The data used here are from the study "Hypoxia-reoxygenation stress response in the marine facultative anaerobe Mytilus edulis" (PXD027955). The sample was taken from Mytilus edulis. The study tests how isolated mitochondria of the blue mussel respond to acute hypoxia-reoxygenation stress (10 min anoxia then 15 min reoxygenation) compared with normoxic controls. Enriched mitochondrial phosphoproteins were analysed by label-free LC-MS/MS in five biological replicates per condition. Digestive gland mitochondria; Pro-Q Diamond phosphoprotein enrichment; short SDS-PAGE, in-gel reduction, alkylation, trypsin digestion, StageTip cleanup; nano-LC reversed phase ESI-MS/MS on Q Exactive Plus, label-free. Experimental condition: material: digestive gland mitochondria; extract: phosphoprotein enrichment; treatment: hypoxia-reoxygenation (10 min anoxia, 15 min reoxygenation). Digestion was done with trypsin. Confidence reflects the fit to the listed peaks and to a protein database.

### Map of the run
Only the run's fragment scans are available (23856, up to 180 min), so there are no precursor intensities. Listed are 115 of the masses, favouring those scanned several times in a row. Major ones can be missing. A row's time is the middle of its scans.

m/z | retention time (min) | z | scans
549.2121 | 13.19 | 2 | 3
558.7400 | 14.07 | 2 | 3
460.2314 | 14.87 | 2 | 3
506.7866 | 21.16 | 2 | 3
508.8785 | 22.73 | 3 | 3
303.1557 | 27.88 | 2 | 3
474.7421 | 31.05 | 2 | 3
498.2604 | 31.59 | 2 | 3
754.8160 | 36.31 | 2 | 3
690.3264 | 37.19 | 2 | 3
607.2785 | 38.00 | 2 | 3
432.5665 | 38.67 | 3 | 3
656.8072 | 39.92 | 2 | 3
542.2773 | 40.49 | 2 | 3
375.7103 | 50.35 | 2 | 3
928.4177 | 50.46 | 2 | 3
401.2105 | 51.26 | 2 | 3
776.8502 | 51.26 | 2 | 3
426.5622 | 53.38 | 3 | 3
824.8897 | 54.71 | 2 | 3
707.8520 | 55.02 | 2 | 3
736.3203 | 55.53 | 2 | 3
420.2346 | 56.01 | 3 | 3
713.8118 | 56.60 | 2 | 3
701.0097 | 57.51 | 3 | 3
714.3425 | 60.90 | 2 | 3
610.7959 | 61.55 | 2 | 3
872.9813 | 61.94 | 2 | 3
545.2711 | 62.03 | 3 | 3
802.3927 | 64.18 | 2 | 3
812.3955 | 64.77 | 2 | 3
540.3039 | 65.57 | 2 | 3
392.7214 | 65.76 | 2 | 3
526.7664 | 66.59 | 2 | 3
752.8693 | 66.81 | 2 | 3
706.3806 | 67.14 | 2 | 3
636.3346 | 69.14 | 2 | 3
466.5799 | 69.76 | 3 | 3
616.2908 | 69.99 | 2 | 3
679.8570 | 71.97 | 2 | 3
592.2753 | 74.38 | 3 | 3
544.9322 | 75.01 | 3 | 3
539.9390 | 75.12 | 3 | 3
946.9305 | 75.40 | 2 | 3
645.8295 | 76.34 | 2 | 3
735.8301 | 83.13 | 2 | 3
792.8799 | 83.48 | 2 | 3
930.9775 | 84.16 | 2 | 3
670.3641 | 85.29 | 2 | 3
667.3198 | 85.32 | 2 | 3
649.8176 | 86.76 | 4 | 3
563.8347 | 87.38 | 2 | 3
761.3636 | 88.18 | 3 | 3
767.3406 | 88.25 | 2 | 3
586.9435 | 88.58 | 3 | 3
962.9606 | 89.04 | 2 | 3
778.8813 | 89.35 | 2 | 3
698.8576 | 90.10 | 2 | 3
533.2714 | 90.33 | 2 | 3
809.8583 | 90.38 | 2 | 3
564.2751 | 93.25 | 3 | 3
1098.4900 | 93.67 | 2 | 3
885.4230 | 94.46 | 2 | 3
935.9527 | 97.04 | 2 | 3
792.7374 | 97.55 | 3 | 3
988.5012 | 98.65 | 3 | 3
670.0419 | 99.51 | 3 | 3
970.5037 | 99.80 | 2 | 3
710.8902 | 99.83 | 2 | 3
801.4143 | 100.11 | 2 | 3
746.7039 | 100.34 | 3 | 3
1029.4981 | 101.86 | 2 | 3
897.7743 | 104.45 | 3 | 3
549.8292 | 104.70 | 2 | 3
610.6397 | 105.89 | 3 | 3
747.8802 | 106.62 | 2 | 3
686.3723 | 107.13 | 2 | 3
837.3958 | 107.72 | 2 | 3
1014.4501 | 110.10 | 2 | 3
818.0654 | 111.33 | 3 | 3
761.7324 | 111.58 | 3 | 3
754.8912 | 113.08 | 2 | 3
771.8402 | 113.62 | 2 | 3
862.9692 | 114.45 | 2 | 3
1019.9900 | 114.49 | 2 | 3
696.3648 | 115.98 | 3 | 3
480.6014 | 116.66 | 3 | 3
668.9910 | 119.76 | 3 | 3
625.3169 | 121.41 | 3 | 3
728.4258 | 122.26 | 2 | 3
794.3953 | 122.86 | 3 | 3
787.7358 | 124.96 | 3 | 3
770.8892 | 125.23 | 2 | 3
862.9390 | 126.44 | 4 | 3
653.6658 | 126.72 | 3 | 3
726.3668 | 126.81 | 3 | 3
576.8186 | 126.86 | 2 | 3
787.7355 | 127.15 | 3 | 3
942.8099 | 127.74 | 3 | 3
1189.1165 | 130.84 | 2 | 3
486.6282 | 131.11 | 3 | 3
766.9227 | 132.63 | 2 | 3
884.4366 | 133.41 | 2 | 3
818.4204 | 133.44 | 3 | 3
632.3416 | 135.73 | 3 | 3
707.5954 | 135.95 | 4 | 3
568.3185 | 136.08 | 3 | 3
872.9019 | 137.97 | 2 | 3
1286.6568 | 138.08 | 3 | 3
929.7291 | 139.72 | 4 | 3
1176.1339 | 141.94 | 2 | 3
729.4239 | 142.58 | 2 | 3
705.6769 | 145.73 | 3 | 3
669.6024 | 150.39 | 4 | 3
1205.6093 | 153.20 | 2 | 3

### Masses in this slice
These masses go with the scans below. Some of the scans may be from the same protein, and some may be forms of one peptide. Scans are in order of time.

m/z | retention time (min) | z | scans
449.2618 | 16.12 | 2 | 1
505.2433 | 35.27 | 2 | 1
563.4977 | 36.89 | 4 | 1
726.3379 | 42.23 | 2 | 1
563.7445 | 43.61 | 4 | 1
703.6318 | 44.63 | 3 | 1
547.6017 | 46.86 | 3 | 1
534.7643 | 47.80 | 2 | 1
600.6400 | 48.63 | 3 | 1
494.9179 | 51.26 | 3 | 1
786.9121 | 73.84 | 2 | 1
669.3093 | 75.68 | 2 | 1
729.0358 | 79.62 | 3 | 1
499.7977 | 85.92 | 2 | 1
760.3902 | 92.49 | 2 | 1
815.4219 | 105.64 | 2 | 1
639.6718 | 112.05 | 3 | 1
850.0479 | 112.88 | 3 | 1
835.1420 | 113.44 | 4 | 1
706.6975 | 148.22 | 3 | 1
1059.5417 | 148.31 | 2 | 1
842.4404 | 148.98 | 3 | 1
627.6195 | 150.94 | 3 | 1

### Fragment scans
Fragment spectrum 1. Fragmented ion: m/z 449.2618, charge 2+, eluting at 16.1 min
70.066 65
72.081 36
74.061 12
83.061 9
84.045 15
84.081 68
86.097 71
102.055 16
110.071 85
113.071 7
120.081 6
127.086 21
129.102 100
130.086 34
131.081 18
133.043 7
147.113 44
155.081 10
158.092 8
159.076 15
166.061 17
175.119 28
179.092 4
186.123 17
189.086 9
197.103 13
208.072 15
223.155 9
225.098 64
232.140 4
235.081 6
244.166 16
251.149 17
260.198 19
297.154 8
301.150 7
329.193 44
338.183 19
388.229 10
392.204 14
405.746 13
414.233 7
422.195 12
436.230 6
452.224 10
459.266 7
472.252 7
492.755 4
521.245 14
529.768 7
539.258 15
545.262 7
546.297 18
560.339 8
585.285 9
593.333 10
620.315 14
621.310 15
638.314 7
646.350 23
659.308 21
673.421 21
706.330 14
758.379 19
Peak identities: 129.102 -> y1-18, 110.071 -> H immonium, 86.097 -> L/I immonium, 84.081 -> K-17 immonium, 225.098 -> b2, 147.113 -> y1, 72.081 -> V immonium, 130.086 -> y1-17, 673.421 -> y6, 260.198 -> y2, 338.183 -> b3, 621.310 -> b6-17, 539.258 -> b5, 521.245 -> b5-18, 620.315 -> b6-18, 197.103 -> a2, 405.746 -> y7^2+, 452.224 -> b4, 560.339 -> y5, 638.314 -> b6, 414.233 -> int. INSV, 301.150 -> int. NSV
Ranking:
- SHINSVIK: 99%
From: BICD (MEDL_60630, A0A8S3V3Q7)

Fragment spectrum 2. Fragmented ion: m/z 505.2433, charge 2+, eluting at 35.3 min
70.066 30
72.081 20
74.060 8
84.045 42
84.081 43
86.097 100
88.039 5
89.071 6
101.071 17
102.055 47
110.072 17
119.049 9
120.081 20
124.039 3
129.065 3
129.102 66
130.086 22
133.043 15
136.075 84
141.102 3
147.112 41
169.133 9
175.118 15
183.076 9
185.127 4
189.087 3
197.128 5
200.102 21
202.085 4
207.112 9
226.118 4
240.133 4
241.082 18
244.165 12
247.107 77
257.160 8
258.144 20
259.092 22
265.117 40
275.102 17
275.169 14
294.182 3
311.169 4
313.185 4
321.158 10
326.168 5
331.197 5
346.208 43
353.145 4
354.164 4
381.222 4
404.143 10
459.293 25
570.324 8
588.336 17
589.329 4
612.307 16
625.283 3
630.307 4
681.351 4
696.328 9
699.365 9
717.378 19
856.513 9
Peak identities: 86.097 -> L/I immonium, 136.075 -> Y immonium, 129.102 -> y1-18, 102.055 -> a1, 84.081 -> K-17 immonium, 346.208 -> y3, 84.045 -> E-18 immonium, 147.112 -> y1, 265.117 -> a2, 459.293 -> y4, 130.086 -> y1-17, 259.092 -> int. EE, 200.102 -> int. AQ, 258.144 -> y2-17, 717.378 -> y6, 241.082 -> int. EE-18, 101.071 -> Q immonium, 275.102 -> b2-18, 588.336 -> y5, 275.169 -> y2, 404.143 -> b3-18, 699.365 -> y6-18, 257.160 -> y2-18, 570.324 -> y5-18, 185.127 -> int. IA, 313.185 -> int. IAQ
Ranking:
- EYEEIAQK: 99%
From: DNAH (MEDL_32794, A0A8S3SBX2)

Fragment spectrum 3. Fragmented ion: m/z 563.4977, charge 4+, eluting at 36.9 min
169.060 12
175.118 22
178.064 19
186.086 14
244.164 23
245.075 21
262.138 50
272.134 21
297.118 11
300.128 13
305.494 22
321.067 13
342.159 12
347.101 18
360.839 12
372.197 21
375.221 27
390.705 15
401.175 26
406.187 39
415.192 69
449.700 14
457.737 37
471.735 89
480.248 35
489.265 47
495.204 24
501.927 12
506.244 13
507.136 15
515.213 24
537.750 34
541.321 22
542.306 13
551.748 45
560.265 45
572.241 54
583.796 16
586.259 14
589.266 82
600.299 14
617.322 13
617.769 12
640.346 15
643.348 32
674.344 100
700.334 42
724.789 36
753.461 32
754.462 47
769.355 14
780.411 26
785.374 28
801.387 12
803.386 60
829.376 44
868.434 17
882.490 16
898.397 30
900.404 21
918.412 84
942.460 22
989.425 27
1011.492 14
Peak identities: 674.344 -> y6, 471.735 -> b8^2+, 918.412 -> y8, 415.192 -> b7^2+, 803.386 -> y7, 572.241 -> b5, 262.138 -> y2, 489.265 -> y4, 551.748 -> b9^2+, 829.376 -> b7, 700.334 -> b6, 406.187 -> b7-18^2+, 724.789 -> b12^2+, 785.374 -> y7-18, 375.221 -> y3, 401.175 -> b3, 515.213 -> b4, 942.460 -> b8, 245.075 -> int. DE, 272.134 -> b2, 900.404 -> y8-18, 347.101 -> int. C(cam)AD, 186.086 -> int. GQ, 600.299 -> y5-17, 321.067 -> int. C(cam)C(cam), 617.322 -> y5, 300.128 -> int. GQN, 801.387 -> a7, 342.159 -> b6-17^2+
Ranking:
- RDENGKEIC(cam)C(cam)ADEGQNLDK: 99%
From: a variant or close relative of TNFSF10 (MEDL_3071, A0A8S3PV99)

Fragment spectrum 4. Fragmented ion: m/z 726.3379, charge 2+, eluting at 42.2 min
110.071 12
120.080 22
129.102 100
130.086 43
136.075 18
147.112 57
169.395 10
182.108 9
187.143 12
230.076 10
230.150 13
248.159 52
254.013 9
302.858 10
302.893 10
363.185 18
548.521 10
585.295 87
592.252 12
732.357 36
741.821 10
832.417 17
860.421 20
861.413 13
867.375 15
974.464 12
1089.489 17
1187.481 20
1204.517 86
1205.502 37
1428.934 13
Peak identities: 129.102 -> y1-18, 585.295 -> b5, 1204.517 -> b10, 147.112 -> y1, 248.159 -> y2, 130.086 -> y1-17, 732.357 -> b6, 120.080 -> F immonium, 860.421 -> b7, 1187.481 -> b10-17, 363.185 -> y3, 1089.489 -> b9, 867.375 -> y7, 230.150 -> y2-18, 592.252 -> y5, 974.464 -> b8, 230.076 -> int. ND
Ranking:
- RIEADFQNDDTK: 99%
From: BICD (MEDL_60630, A0A8S3V3Q7)

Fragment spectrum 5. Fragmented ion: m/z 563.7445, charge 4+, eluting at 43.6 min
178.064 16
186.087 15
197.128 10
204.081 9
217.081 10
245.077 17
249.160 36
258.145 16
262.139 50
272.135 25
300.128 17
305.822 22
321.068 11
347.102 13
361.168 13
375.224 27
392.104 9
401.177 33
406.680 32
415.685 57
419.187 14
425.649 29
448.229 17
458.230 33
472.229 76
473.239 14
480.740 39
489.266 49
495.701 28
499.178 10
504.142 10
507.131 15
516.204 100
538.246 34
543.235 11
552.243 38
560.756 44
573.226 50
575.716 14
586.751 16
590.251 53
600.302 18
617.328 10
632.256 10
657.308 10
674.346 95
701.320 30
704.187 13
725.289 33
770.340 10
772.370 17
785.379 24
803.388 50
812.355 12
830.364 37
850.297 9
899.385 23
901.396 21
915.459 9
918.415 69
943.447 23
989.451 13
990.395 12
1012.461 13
Relative to scan 3, the neutral mass is about 0.99 Da heavier. Shared peaks include that scan's b3, y2, y3, y4, y5, y6, y7 and y8. Moved by the same mass, divided by the ion's charge: scan 3's b4 to 516.204, b5 to 573.226, b6 to 701.320, b7 to 830.364, b7^2+ to 415.685.
Peak identities: 516.204 -> b4, 674.346 -> y6, 472.229 -> b8^2+, 918.415 -> y8, 415.685 -> b7^2+, 803.388 -> y7, 262.139 -> y2, 573.226 -> b5, 489.266 -> y4, 552.243 -> b9^2+, 830.364 -> b7, 725.289 -> b12^2+, 401.177 -> b3, 406.680 -> b7-18^2+, 701.320 -> b6, 375.224 -> y3, 272.135 -> b2, 785.379 -> y7-18, 943.447 -> b8, 901.396 -> y8-17, 600.302 -> y5-17, 300.128 -> int. GQN, 245.077 -> int. DE, 258.145 -> int. KE, 507.131 -> int. C(cam)C(cam)AD, 186.087 -> int. GQ, 347.102 -> int. C(cam)AD, 989.451 -> y9, 812.355 -> b7-18, 321.068 -> int. C(cam)C(cam), 543.235 -> b9-18^2+, 217.081 -> int. DE-28, 499.178 -> b4-17, 632.256 -> b10^2+, 617.328 -> y5, 392.104 -> int. C(cam)C(cam)A
Ranking:
- RDEN(deam)GKEIC(cam)C(cam)ADEGQNLDK: 99%
From: a variant or close relative of TNFSF10 (MEDL_3071, A0A8S3PV99)

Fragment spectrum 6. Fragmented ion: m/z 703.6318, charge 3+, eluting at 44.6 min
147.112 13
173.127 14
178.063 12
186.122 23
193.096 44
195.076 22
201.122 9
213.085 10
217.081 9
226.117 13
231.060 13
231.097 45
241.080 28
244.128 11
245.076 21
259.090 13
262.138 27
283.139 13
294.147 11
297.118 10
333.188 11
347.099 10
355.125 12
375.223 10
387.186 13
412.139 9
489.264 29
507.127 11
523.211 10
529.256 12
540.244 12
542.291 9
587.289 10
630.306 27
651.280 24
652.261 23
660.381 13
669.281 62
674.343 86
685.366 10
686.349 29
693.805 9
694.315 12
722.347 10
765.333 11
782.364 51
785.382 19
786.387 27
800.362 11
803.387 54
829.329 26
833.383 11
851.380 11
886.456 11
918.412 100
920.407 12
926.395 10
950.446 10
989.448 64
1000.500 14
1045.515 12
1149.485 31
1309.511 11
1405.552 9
Peak identities: 918.412 -> y8, 674.343 -> y6, 989.448 -> y9, 669.281 -> b6-18, 803.387 -> y7, 782.364 -> b7-18, 231.097 -> a2, 1149.485 -> y10, 489.264 -> y4, 241.080 -> b2-18, 262.138 -> y2, 186.122 -> int. GK, 245.076 -> int. DE, 785.382 -> y7-18, 147.112 -> y1, 259.090 -> b2, 355.125 -> b3-18, 540.244 -> b5-18, 507.127 -> int. C(cam)C(cam)AD, 244.128 -> y2-18, 1309.511 -> y11, 375.223 -> y3, 347.099 -> int. C(cam)AD, 217.081 -> int. DE-28, 412.139 -> b4-18, 1405.552 -> y12-17
Ranking:
- EENGKEIC(cam)C(cam)ADEGQNLDK: 99%
From: TNFSF10 (MEDL_3071, A0A8S3PV99)

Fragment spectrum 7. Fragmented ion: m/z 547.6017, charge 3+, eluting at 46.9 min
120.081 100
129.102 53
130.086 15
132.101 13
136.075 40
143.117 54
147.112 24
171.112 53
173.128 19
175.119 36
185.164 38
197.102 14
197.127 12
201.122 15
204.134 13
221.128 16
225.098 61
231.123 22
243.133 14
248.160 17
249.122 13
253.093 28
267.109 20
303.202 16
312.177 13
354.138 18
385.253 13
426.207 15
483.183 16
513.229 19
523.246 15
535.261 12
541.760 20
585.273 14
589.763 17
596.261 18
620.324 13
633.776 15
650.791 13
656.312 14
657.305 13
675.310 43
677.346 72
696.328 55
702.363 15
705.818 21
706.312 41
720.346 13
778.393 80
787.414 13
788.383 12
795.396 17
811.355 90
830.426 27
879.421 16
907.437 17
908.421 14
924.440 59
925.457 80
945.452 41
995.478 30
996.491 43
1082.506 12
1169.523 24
Peak identities: 706.312 -> y11-17^2+, 945.452 -> y7, 136.075 -> Y immonium, 185.164 -> a2, 175.119 -> y1, 830.426 -> y6, 1169.523 -> y9, 705.818 -> y11-18^2+, 541.760 -> y8^2+, 702.363 -> y5, 656.312 -> b11-18^2+, 585.273 -> y9^2+, 650.791 -> y10^2+, 312.177 -> y2, 1082.506 -> y8
Ranking:
- VLQMSHDQNYLHR: 99%
From: PPP2R1 (MEDL_18383, A0A8S3R522)
Looks chimeric with: VAFTGSTEVGK (2+), giving 147.112 -> y1, 171.112 -> b2, 204.134 -> y2, 303.202 -> y3, 620.324 -> y6, 677.346 -> y7, 778.393 -> y8, 925.457 -> y9, 996.491 -> y10

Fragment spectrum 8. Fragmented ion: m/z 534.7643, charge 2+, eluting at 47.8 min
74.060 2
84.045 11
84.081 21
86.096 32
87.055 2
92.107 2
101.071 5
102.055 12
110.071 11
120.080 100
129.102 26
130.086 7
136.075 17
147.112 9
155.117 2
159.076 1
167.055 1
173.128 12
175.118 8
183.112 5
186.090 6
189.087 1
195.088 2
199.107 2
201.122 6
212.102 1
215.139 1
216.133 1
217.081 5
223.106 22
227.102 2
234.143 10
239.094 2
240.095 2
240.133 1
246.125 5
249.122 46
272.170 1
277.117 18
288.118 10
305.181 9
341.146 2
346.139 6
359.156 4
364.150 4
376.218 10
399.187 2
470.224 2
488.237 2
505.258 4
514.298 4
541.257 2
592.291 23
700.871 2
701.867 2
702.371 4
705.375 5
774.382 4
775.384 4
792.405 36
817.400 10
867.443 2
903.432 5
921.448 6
Peak identities: 120.080 -> F immonium, 249.122 -> a2, 792.405 -> y8, 86.096 -> L/I immonium, 129.102 -> y1-18, 592.291 -> y6, 84.081 -> K-17 immonium, 277.117 -> b2, 173.128 -> int. SI-28, 102.055 -> E immonium, 84.045 -> E-18 immonium, 288.118 -> int. SEA, 376.218 -> y4, 234.143 -> y2, 305.181 -> y3, 147.112 -> y1, 130.086 -> y1-17, 346.139 -> b3-18, 201.122 -> int. SI, 921.448 -> y9, 705.375 -> y7, 903.432 -> y9-18, 217.081 -> int. ES, 183.112 -> int. SI-18, 359.156 -> int. SEAA, 505.258 -> y5, 775.384 -> y8-17, 364.150 -> b3, 488.237 -> y5-17, 216.133 -> y2-18, 159.076 -> int. AS, 189.087 -> int. ES-28
Ranking:
- FESISEAASK: 99%
From: DNAH (MEDL_32794, A0A8S3SBX2)

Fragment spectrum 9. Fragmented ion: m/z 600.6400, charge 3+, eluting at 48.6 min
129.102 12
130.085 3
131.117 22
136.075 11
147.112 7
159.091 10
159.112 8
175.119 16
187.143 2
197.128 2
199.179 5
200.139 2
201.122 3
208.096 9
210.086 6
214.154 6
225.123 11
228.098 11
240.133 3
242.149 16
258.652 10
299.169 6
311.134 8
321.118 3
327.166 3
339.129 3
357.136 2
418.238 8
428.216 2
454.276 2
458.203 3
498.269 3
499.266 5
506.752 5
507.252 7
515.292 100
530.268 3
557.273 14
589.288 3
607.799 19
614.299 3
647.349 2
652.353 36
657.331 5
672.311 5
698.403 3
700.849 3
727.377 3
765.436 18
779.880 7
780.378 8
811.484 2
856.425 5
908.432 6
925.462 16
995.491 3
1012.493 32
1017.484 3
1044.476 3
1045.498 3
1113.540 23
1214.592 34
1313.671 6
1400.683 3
Peak identities: 515.292 -> y5, 652.353 -> y6, 1214.592 -> y11, 1012.493 -> y9, 1113.540 -> y10, 607.799 -> y11^2+, 765.436 -> y7, 242.149 -> b2, 175.119 -> y1, 925.462 -> y8, 557.273 -> y10^2+, 225.123 -> b2-17, 780.378 -> y15^2+ M+1, 418.238 -> y4, 779.880 -> y15^2+, 507.252 -> y9^2+ M+1, 1313.671 -> y12, 908.432 -> y8-17, 214.154 -> a2, 299.169 -> b3, 657.331 -> y12^2+, 506.752 -> y9^2+, 201.122 -> int. VT, 498.269 -> y5-17, 1400.683 -> y13, 700.849 -> y13^2+
Ranking:
- LQGTSVTTSC(cam)LHPGSVR: 99%
From: Retinol dehydrogenase 11,Dehydrogenase/reductase SDR family member 13,Retinol dehydrogenase 12,Retinol dehydrogenase 13,Retinol dehydrogenase 14 (MEDL_19101, A0A8S3R934)

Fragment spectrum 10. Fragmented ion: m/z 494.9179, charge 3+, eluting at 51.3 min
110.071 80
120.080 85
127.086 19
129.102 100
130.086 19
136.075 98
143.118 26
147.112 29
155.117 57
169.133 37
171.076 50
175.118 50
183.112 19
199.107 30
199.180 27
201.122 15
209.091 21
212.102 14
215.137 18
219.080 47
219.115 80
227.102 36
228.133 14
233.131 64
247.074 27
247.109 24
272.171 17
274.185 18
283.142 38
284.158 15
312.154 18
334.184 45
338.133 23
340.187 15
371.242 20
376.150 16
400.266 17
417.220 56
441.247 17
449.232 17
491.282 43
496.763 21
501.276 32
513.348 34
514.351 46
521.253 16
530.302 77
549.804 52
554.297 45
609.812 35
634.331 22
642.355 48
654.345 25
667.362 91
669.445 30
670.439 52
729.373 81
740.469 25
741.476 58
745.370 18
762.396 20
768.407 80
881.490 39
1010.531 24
Peak identities: 667.362 -> y5, 110.071 -> H immonium, 768.407 -> y6, 219.115 -> a2, 530.302 -> y4, 417.220 -> y3, 175.118 -> y1, 554.297 -> y9^2+, 334.184 -> y5^2+, 881.490 -> y7, 609.812 -> y10-18^2+, 247.109 -> b2, 1010.531 -> y8, 496.763 -> y8-18^2+, 183.112 -> b2-64, 312.154 -> b3-64, 441.247 -> y7^2+, 376.150 -> b3, 340.187 -> int. PEL
Ranking:
- M(ox)VEPELTHLNQR: 99%
From: Uncharacterized protein (MEDL_57122, A0A8S3UMH7)

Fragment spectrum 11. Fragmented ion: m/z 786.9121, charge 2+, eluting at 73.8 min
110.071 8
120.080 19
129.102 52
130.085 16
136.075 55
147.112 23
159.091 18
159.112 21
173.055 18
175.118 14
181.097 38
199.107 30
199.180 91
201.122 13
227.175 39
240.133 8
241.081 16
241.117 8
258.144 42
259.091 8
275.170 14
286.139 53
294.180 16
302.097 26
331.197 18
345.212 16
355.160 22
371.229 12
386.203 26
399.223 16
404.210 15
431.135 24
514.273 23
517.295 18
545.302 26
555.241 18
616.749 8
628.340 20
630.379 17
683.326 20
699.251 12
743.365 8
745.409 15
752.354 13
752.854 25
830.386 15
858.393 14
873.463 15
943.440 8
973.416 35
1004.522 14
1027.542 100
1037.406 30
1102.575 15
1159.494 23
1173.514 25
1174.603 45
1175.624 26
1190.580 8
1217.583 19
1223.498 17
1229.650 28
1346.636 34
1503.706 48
Peak identities: 199.180 -> a2, 129.102 -> y1-18, 258.144 -> y2-17, 227.175 -> b2, 1346.636 -> y11, 386.203 -> y3-18, 147.112 -> y1, 683.326 -> b6-17, 1217.583 -> y10, 517.295 -> y4, 630.379 -> y5, 130.085 -> y1-17, 404.210 -> y3, 1102.575 -> y9, 873.463 -> y7, 745.409 -> y6, 275.170 -> y2, 943.440 -> b8
Ranking:
- LIEDTQQDLIEQK: 99%
From: BICD (MEDL_60630, A0A8S3V3Q7)

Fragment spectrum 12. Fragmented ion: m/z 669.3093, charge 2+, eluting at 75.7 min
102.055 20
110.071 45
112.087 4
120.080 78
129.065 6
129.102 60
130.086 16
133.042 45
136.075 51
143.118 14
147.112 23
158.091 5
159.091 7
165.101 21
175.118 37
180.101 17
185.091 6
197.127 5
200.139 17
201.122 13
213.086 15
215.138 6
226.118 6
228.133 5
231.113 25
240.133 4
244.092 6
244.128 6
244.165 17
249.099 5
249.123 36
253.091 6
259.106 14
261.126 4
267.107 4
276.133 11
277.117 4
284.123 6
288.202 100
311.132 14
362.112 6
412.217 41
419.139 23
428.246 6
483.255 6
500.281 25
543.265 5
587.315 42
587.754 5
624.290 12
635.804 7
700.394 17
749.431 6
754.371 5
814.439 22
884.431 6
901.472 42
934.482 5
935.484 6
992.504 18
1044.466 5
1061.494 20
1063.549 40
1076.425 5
Peak identities: 288.202 -> y2, 120.080 -> F immonium, 133.042 -> C(cam) immonium, 587.315 -> y5, 901.472 -> y8, 412.217 -> int. NLSP, 175.118 -> y1, 249.123 -> a2, 500.281 -> y4, 419.139 -> b3-18, 814.439 -> y7, 1061.494 -> y9, 102.055 -> a1, 200.139 -> int. NL-28, 700.394 -> y6, 213.086 -> int. PD, 259.106 -> b2-18, 201.122 -> int. LS, 483.255 -> y4-17, 362.112 -> int. C(cam)SN, 185.091 -> int. SP, 228.133 -> int. NL, 158.091 -> y1-17, 1044.466 -> y9-17, 277.117 -> b2, 112.087 -> R-17 immonium
Ranking:
- EFC(cam)SNLSPDIR: 99%
From: PPP2R1 (MEDL_18383, A0A8S3R522)

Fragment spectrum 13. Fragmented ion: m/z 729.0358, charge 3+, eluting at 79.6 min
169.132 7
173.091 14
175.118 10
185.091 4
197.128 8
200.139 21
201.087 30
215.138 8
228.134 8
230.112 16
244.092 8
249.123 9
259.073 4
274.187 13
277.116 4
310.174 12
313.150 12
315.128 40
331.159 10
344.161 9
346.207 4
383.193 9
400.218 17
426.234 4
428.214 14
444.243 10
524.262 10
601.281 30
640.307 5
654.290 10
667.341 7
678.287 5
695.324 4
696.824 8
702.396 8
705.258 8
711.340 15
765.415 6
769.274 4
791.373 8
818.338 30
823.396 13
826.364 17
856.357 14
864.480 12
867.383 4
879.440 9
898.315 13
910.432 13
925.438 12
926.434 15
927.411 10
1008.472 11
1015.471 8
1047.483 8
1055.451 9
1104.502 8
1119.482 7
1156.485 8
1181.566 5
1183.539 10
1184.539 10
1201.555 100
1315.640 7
Peak identities: 1201.555 -> y11, 315.128 -> b3, 201.087 -> b2, 601.281 -> y11^2+, 200.139 -> int. NI-28, 400.218 -> a4, 230.112 -> int. TQ, 428.214 -> b4, 173.091 -> a2, 910.432 -> y8, 823.396 -> y7, 313.150 -> int. TTQ-18, 1184.539 -> y11-17, 331.159 -> int. TTQ, 1183.539 -> y11-18, 444.243 -> int. LTTQ, 879.440 -> y16^2+, 1047.483 -> y9, 228.134 -> int. NI, 1104.502 -> y10, 215.138 -> int. LT, 244.092 -> int. EN, 197.128 -> int. LT-18, 346.207 -> y3
Ranking:
- AENILTTQIPGHSQFSDAQK: 99%
From: Uncharacterized protein (MEDL_57122, A0A8S3UMH7)

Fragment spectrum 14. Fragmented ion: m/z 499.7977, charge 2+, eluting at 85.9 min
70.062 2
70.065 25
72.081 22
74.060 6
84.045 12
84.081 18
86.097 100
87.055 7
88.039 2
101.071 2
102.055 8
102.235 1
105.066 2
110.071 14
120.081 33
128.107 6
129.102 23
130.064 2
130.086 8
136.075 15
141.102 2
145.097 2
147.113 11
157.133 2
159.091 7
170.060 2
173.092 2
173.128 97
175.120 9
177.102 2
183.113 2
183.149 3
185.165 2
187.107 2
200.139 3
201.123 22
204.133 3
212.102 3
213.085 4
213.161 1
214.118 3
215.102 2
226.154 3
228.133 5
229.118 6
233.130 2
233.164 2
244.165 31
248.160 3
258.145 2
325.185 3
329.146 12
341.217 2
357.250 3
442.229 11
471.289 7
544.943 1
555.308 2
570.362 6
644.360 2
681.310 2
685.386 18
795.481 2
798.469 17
Peak identities: 86.097 -> L/I immonium, 173.128 -> a2, 244.165 -> y2, 70.065 -> P immonium, 129.102 -> y1-18, 201.123 -> b2, 72.081 -> V immonium, 84.081 -> K-17 immonium, 685.386 -> y6, 798.469 -> y7, 329.146 -> int. DVN, 147.113 -> y1, 442.229 -> int. IDVN, 130.086 -> y1-17, 87.055 -> N immonium, 471.289 -> y4, 570.362 -> y5, 229.118 -> int. ID, 228.133 -> int. NL, 200.139 -> int. NL-28, 214.118 -> int. VN, 357.250 -> y3, 226.154 -> y2-18, 325.185 -> int. NLP, 215.102 -> int. DV, 88.039 -> D immonium, 187.107 -> int. DV-28, 183.113 -> b2-18
Ranking:
- SIIDVNLPK: 99%
From: DNAH (MEDL_32794, A0A8S3SBX2)

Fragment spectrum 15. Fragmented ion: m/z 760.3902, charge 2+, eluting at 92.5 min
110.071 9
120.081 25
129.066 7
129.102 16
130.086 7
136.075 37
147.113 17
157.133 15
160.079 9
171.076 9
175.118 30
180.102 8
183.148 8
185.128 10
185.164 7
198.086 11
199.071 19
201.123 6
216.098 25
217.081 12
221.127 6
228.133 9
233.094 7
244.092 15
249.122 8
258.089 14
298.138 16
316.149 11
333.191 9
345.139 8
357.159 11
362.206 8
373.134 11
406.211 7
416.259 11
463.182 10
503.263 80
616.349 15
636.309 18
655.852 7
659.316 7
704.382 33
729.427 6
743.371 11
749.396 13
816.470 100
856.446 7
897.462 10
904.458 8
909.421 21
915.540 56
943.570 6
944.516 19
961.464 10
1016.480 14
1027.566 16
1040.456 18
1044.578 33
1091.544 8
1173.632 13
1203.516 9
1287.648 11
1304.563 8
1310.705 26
Peak identities: 503.263 -> y4, 199.071 -> b2-18, 944.516 -> y8, 147.113 -> y1, 129.102 -> y1-18, 298.138 -> b3-18, 616.349 -> y5, 217.081 -> b2, 357.159 -> int. PC(cam)V, 316.149 -> b3, 1091.544 -> y9, 904.458 -> b8, 406.211 -> y3, 659.316 -> b6-18, 130.086 -> y1-17, 729.427 -> y6
Ranking:
- ESVIM(ox)TNILPC(cam)VK: 90%
From: PPP2R1 (MEDL_18383, A0A8S3R522)

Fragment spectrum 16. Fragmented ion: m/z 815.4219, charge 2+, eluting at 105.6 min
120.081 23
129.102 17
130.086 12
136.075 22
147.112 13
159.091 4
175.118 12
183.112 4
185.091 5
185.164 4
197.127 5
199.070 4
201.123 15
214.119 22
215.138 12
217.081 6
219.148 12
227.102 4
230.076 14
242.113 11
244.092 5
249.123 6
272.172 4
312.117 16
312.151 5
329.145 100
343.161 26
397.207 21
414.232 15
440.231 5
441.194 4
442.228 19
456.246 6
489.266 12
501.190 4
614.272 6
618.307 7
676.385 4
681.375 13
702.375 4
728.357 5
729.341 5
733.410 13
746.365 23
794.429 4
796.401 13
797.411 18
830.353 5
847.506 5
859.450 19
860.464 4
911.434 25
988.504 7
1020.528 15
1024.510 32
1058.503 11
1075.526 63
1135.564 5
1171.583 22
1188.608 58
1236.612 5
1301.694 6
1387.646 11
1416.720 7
Peak identities: 329.145 -> b3, 1075.526 -> y9, 1188.608 -> y10, 343.161 -> int. NDI, 746.365 -> y6, 1171.583 -> y10-17, 214.119 -> b2, 442.228 -> b4, 859.450 -> y7, 129.102 -> y1-18, 312.117 -> b3-17, 414.232 -> a4, 201.123 -> int. LS, 230.076 -> int. ND, 147.112 -> y1, 489.266 -> y4, 130.086 -> y1-17, 1058.503 -> y9-17, 988.504 -> y8, 618.307 -> y5, 1416.720 -> y12, 217.081 -> int. SE, 456.246 -> int. NDIL, 1301.694 -> y11, 729.341 -> y6-17, 244.092 -> int. EN, 728.357 -> y6-18, 183.112 -> int. LS-18, 501.190 -> int. QENE, 199.070 -> int. SE-18
Ranking:
- VNDILSEIQENEVK: 99%
From: BICD (MEDL_60630, A0A8S3V3Q7)

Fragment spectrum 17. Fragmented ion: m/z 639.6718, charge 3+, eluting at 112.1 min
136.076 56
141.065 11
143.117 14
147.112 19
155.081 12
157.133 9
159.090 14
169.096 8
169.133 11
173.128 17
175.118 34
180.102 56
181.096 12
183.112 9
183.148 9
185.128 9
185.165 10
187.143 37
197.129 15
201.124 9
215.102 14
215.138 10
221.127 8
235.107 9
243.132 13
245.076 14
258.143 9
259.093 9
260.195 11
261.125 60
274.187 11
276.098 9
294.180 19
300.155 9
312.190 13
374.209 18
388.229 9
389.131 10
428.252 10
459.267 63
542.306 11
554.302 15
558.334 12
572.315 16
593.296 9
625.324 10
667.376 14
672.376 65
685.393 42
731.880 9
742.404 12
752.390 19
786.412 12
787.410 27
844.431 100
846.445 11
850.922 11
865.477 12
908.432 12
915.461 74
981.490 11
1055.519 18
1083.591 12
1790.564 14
Peak identities: 844.431 -> y8, 915.461 -> y9, 672.376 -> y6, 459.267 -> y4, 261.125 -> b2, 685.393 -> b6, 187.143 -> int. TI-28, 175.118 -> y1, 787.410 -> y7, 294.180 -> int. LPT-18, 1055.519 -> y11-64, 374.209 -> b3, 572.315 -> b5, 197.129 -> b2-64, 554.302 -> b5-18, 667.376 -> b6-18, 312.190 -> int. LPT, 558.334 -> y5, 274.187 -> y2, 215.138 -> int. TI, 388.229 -> y3, 276.098 -> int. GM(ox)A
Ranking:
- LM(ox)LPTILGM(ox)AGDNVANVR: 99%
From: PPP2R1 (MEDL_18383, A0A8S3R522)

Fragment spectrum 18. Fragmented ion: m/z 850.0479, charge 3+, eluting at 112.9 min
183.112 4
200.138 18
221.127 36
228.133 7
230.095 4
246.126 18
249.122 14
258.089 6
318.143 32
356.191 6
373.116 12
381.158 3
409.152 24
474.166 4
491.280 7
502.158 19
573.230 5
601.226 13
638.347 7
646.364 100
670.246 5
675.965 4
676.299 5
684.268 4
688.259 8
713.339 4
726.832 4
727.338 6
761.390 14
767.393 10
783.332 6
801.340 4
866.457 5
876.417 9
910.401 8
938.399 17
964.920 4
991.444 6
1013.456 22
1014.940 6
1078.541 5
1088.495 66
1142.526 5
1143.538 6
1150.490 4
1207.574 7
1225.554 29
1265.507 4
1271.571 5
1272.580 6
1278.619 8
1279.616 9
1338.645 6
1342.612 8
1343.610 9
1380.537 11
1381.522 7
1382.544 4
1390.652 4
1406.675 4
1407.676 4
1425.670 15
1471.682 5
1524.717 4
Peak identities: 646.364 -> y5, 1088.495 -> y9, 221.127 -> a2, 1225.554 -> y10, 409.152 -> b3, 1013.456 -> y17^2+, 502.158 -> int. PC(cam)DE, 200.138 -> int. IN-28, 1425.670 -> y12, 761.390 -> y6, 249.122 -> b2, 601.226 -> int. PC(cam)DEV, 373.116 -> int. PC(cam)D, 876.417 -> y7, 688.259 -> int. PC(cam)DEVS, 228.133 -> int. IN, 258.089 -> int. PC(cam), 991.444 -> y8, 1338.645 -> y11, 964.920 -> y16^2+, 230.095 -> int. PC(cam)-28, 713.339 -> y12^2+, 381.158 -> a3
Ranking:
- TFC(cam)LPC(cam)DEVSIHPDDDPINFR selected as M+1: 99%
From: TNFSF10 (MEDL_3071, A0A8S3PV99)

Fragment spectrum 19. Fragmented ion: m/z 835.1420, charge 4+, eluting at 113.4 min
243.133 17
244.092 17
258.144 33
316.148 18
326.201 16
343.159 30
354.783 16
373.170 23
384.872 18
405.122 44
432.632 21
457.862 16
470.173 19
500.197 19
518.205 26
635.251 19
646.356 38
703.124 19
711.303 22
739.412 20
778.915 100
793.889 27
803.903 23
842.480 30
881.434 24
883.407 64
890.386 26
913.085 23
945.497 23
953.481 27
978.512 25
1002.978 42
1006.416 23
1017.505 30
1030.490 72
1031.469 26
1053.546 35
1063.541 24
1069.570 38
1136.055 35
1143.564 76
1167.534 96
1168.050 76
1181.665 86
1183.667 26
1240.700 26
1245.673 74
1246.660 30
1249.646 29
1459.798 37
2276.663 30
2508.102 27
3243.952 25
Peak identities: 1167.534 -> y20^2+, 1181.665 -> y11-64, 1245.673 -> y11, 405.122 -> b4, 1002.978 -> y17^2+, 518.205 -> b5, 978.512 -> y8, 500.197 -> b5-18
Ranking:
- SDSDLLDSGIDDVDEEEEKPGIFNRPM(ox)LGK selected as M+1: 55%
From: USH1G (MEDL_28920, A0A8S3SDN2), if the peptide is right

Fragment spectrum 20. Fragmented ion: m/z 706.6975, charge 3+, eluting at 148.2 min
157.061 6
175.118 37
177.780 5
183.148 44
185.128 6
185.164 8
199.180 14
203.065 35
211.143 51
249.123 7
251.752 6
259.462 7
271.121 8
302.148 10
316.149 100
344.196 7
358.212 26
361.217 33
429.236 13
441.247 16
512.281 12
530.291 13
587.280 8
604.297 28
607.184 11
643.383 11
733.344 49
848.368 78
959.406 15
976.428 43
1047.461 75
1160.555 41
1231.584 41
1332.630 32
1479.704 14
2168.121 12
Peak identities: 316.149 -> b3, 848.368 -> y7, 1047.461 -> y9, 211.143 -> int. IP, 733.344 -> y6, 183.148 -> int. IP-28, 976.428 -> y8, 1160.555 -> y10, 1231.584 -> y11, 175.118 -> y1, 203.065 -> b2, 361.217 -> y3, 1332.630 -> y12, 604.297 -> y5, 358.212 -> int. PLF, 959.406 -> y8-17, 1479.704 -> y13, 429.236 -> b4, 530.291 -> int. PLFTA, 587.280 -> y5-17, 249.123 -> int. FT, 185.128 -> int. AL
Ranking:
- SDLIPLFTALAQDEQDSVR: 99%
From: PPP2R1 (MEDL_18383, A0A8S3R522)

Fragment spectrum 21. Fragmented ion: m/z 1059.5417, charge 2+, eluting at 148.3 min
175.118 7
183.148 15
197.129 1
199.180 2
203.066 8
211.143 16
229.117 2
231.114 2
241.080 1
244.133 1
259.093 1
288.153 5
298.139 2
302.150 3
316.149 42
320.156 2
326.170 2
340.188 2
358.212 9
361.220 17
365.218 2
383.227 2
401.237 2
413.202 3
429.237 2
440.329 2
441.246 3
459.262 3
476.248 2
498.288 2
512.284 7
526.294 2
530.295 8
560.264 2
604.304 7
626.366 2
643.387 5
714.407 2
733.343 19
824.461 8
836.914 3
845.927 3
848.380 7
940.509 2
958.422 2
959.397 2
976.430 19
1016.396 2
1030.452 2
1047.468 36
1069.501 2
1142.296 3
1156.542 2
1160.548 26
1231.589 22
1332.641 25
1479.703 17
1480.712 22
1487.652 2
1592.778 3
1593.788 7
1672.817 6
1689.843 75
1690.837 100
The same neutral mass as scan 20, in a different charge state and at about the same time. The peaks in common include that scan's y6, y7, y8, y9, y10, y11, y12 and y13.
Peak identities: 1690.837 -> y15 M+1, 1689.843 -> y15, 316.149 -> b3, 1047.468 -> y9, 1160.548 -> y10, 1332.641 -> y12, 1480.712 -> y13 M+1, 1231.589 -> y11, 976.430 -> y8, 733.343 -> y6, 361.220 -> y3, 1479.703 -> y13, 211.143 -> int. IP, 183.148 -> int. IP-28, 358.212 -> int. PLF, 203.066 -> b2, 530.295 -> int. PLFTA, 604.304 -> y5, 175.118 -> y1, 848.380 -> y7, 1672.817 -> y15-17, 288.153 -> a3, 459.262 -> int. PLFT, 1592.778 -> y14, 836.914 -> y15-17^2+, 958.422 -> y8-18, 498.288 -> a5, 229.117 -> int. DL, 959.397 -> y8-17, 1030.452 -> y9-17, 429.237 -> b4, 526.294 -> b5, 940.509 -> b9-18, 476.248 -> y4, 401.237 -> a4, 298.139 -> b3-18
Ranking:
- SDLIPLFTALAQDEQDSVR: 99%
From: PPP2R1 (MEDL_18383, A0A8S3R522)

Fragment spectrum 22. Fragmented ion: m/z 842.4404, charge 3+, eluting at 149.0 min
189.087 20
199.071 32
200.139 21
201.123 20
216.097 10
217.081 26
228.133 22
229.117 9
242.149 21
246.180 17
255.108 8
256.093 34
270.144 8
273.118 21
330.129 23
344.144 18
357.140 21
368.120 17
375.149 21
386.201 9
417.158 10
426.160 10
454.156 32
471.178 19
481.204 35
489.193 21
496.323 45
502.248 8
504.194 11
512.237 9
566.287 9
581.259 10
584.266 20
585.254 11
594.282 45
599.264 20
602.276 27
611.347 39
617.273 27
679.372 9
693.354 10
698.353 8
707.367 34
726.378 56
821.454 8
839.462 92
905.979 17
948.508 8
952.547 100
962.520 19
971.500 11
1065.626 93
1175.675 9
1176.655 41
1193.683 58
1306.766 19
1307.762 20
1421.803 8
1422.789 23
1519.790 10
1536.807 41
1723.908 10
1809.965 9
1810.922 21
Peak identities: 952.547 -> y8, 1065.626 -> y9, 839.462 -> y7, 1193.683 -> y10, 726.378 -> y6, 496.323 -> y4, 1176.655 -> y10-17, 1536.807 -> y13, 611.347 -> y5, 481.204 -> int. LDDH, 256.093 -> b3-18, 199.071 -> b2-18, 602.276 -> b6, 217.081 -> b2, 330.129 -> int. VDD, 228.133 -> int. NI, 273.118 -> int. GTN, 242.149 -> int. IQ, 357.140 -> b4-18, 200.139 -> int. NI-28, 489.193 -> b5, 375.149 -> b4, 584.266 -> b6-18, 201.123 -> int. LS, 1307.762 -> y11 M+1, 189.087 -> a2, 1306.766 -> y11, 471.178 -> b5-18, 344.144 -> int. DDI, 368.120 -> int. DDH, 246.180 -> y2, 585.254 -> b6-17, 417.158 -> int. SVDD, 1519.790 -> y13-17, 216.097 -> int. TN, 1175.675 -> y10-18, 1809.965 -> y16, 386.201 -> int. GTNI, 229.117 -> int. DI, 255.108 -> int. GTN-18, 1421.803 -> y12, 821.454 -> y7-18
Ranking:
- DTGTNILSSVDDIQLLLDDHIVK selected as M+1: 98%
From: DNAH (MEDL_32794, A0A8S3SBX2)

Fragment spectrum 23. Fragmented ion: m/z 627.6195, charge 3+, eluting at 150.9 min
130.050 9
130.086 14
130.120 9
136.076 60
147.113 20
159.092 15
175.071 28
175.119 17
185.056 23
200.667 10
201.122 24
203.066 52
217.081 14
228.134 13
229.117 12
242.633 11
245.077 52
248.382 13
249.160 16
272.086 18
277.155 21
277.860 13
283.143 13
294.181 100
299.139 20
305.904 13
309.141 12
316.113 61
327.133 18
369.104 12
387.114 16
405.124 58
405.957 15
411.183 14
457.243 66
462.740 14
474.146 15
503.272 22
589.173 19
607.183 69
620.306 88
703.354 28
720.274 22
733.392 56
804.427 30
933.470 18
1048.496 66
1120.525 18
Peak identities: 294.181 -> y2, 620.306 -> y4, 607.183 -> b6, 1048.496 -> y8, 457.243 -> y3, 316.113 -> int. DEA, 136.076 -> Y immonium, 405.124 -> b4, 733.392 -> y5, 245.077 -> int. DE, 203.066 -> b2, 804.427 -> y6, 175.071 -> a2, 201.122 -> int. DI-28, 185.056 -> b2-18, 720.274 -> b7, 277.155 -> y2-17, 299.139 -> int. YY-28, 147.113 -> y1, 589.173 -> b6-18, 327.133 -> int. YY, 933.470 -> y7, 272.086 -> b3-18, 387.114 -> b4-18, 474.146 -> b5-18, 130.086 -> y1-17, 217.081 -> int. DE-28, 229.117 -> int. DI
Ranking:
- DSSDSDIIDEAIYYFK: 99%
From: Actin-related protein 2/3 complex subunit 3 (MEDL_48743, A0A8S3U2H8)

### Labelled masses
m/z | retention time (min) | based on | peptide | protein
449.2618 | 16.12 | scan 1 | SHINSVIK | BICD (A0A8S3V3Q7)
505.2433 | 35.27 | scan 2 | EYEEIAQK | DNAH (A0A8S3SBX2)
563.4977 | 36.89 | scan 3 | RDENGKEIC(cam)C(cam)ADEGQNLDK | a variant or close relative of TNFSF10 (A0A8S3PV99)
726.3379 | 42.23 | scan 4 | RIEADFQNDDTK | BICD (A0A8S3V3Q7)
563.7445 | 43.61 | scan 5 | RDEN(deam)GKEIC(cam)C(cam)ADEGQNLDK | a variant or close relative of TNFSF10 (A0A8S3PV99)
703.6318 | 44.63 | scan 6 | EENGKEIC(cam)C(cam)ADEGQNLDK | TNFSF10 (A0A8S3PV99)
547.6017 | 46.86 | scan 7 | VLQMSHDQNYLHR | PPP2R1 (A0A8S3R522)
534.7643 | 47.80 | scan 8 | FESISEAASK | DNAH (A0A8S3SBX2)
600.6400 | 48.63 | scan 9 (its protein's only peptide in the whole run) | LQGTSVTTSC(cam)LHPGSVR | Retinol dehydrogenase 11,Dehydrogenase/reductase SDR family member 13,Retinol dehydrogenase 12,Retinol dehydrogenase 13,Retinol dehydrogenase 14 (A0A8S3R934) (rests on one peptide)
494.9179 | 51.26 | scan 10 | M(ox)VEPELTHLNQR | Uncharacterized protein (A0A8S3UMH7)
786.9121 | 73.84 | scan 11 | LIEDTQQDLIEQK | BICD (A0A8S3V3Q7)
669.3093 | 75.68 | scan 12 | EFC(cam)SNLSPDIR | PPP2R1 (A0A8S3R522)
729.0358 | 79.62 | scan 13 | AENILTTQIPGHSQFSDAQK | Uncharacterized protein (A0A8S3UMH7)
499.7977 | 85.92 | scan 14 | SIIDVNLPK | DNAH (A0A8S3SBX2)
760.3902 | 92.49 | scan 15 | ESVIM(ox)TNILPC(cam)VK | PPP2R1 (A0A8S3R522)
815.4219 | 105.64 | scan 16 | VNDILSEIQENEVK | BICD (A0A8S3V3Q7)
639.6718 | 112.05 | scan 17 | LM(ox)LPTILGM(ox)AGDNVANVR | PPP2R1 (A0A8S3R522)
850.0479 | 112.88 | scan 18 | TFC(cam)LPC(cam)DEVSIHPDDDPINFR selected as M+1 | TNFSF10 (A0A8S3PV99)
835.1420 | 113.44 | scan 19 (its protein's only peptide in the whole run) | SDSDLLDSGIDDVDEEEEKPGIFNRPM(ox)LGK selected as M+1 (uncertain) | USH1G (A0A8S3SDN2), if the peptide is right (rests on one peptide)
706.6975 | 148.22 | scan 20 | SDLIPLFTALAQDEQDSVR | PPP2R1 (A0A8S3R522)
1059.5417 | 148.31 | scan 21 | SDLIPLFTALAQDEQDSVR | PPP2R1 (A0A8S3R522)
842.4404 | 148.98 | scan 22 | DTGTNILSSVDDIQLLLDDHIVK selected as M+1 | DNAH (A0A8S3SBX2)
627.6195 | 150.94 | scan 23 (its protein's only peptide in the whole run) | DSSDSDIIDEAIYYFK | Actin-related protein 2/3 complex subunit 3 (A0A8S3U2H8) (rests on one peptide)

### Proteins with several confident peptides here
- Scans 1, 4, 11 and 16: 4 peptides of BICD (MEDL_60630, A0A8S3V3Q7). These scans cover residues 303-314, 324-337, 363-375 and 383-390 of its 801 residues.
- Scans 2, 8, 14 and 22: 4 peptides of DNAH (MEDL_32794, A0A8S3SBX2). These scans cover residues 588-595, 889-898, 925-947 and 1532-1540 of its 2458 residues.
- Scans 3, 5, 6 and 18: 3 peptides of TNFSF10 (MEDL_3071, A0A8S3PV99) or of its close relatives.
- Scans 7, 12, 15, 17, 20 and 21: 5 peptides of PPP2R1 (MEDL_18383, A0A8S3R522). These scans cover residues 204-222, 309-332, 487-499 and 521-538 of its 630 residues.
- Scans 10 and 13: 2 peptides of Uncharacterized protein (MEDL_57122, A0A8S3UMH7). These scans cover residues 59-78 and 115-126 of its 293 residues.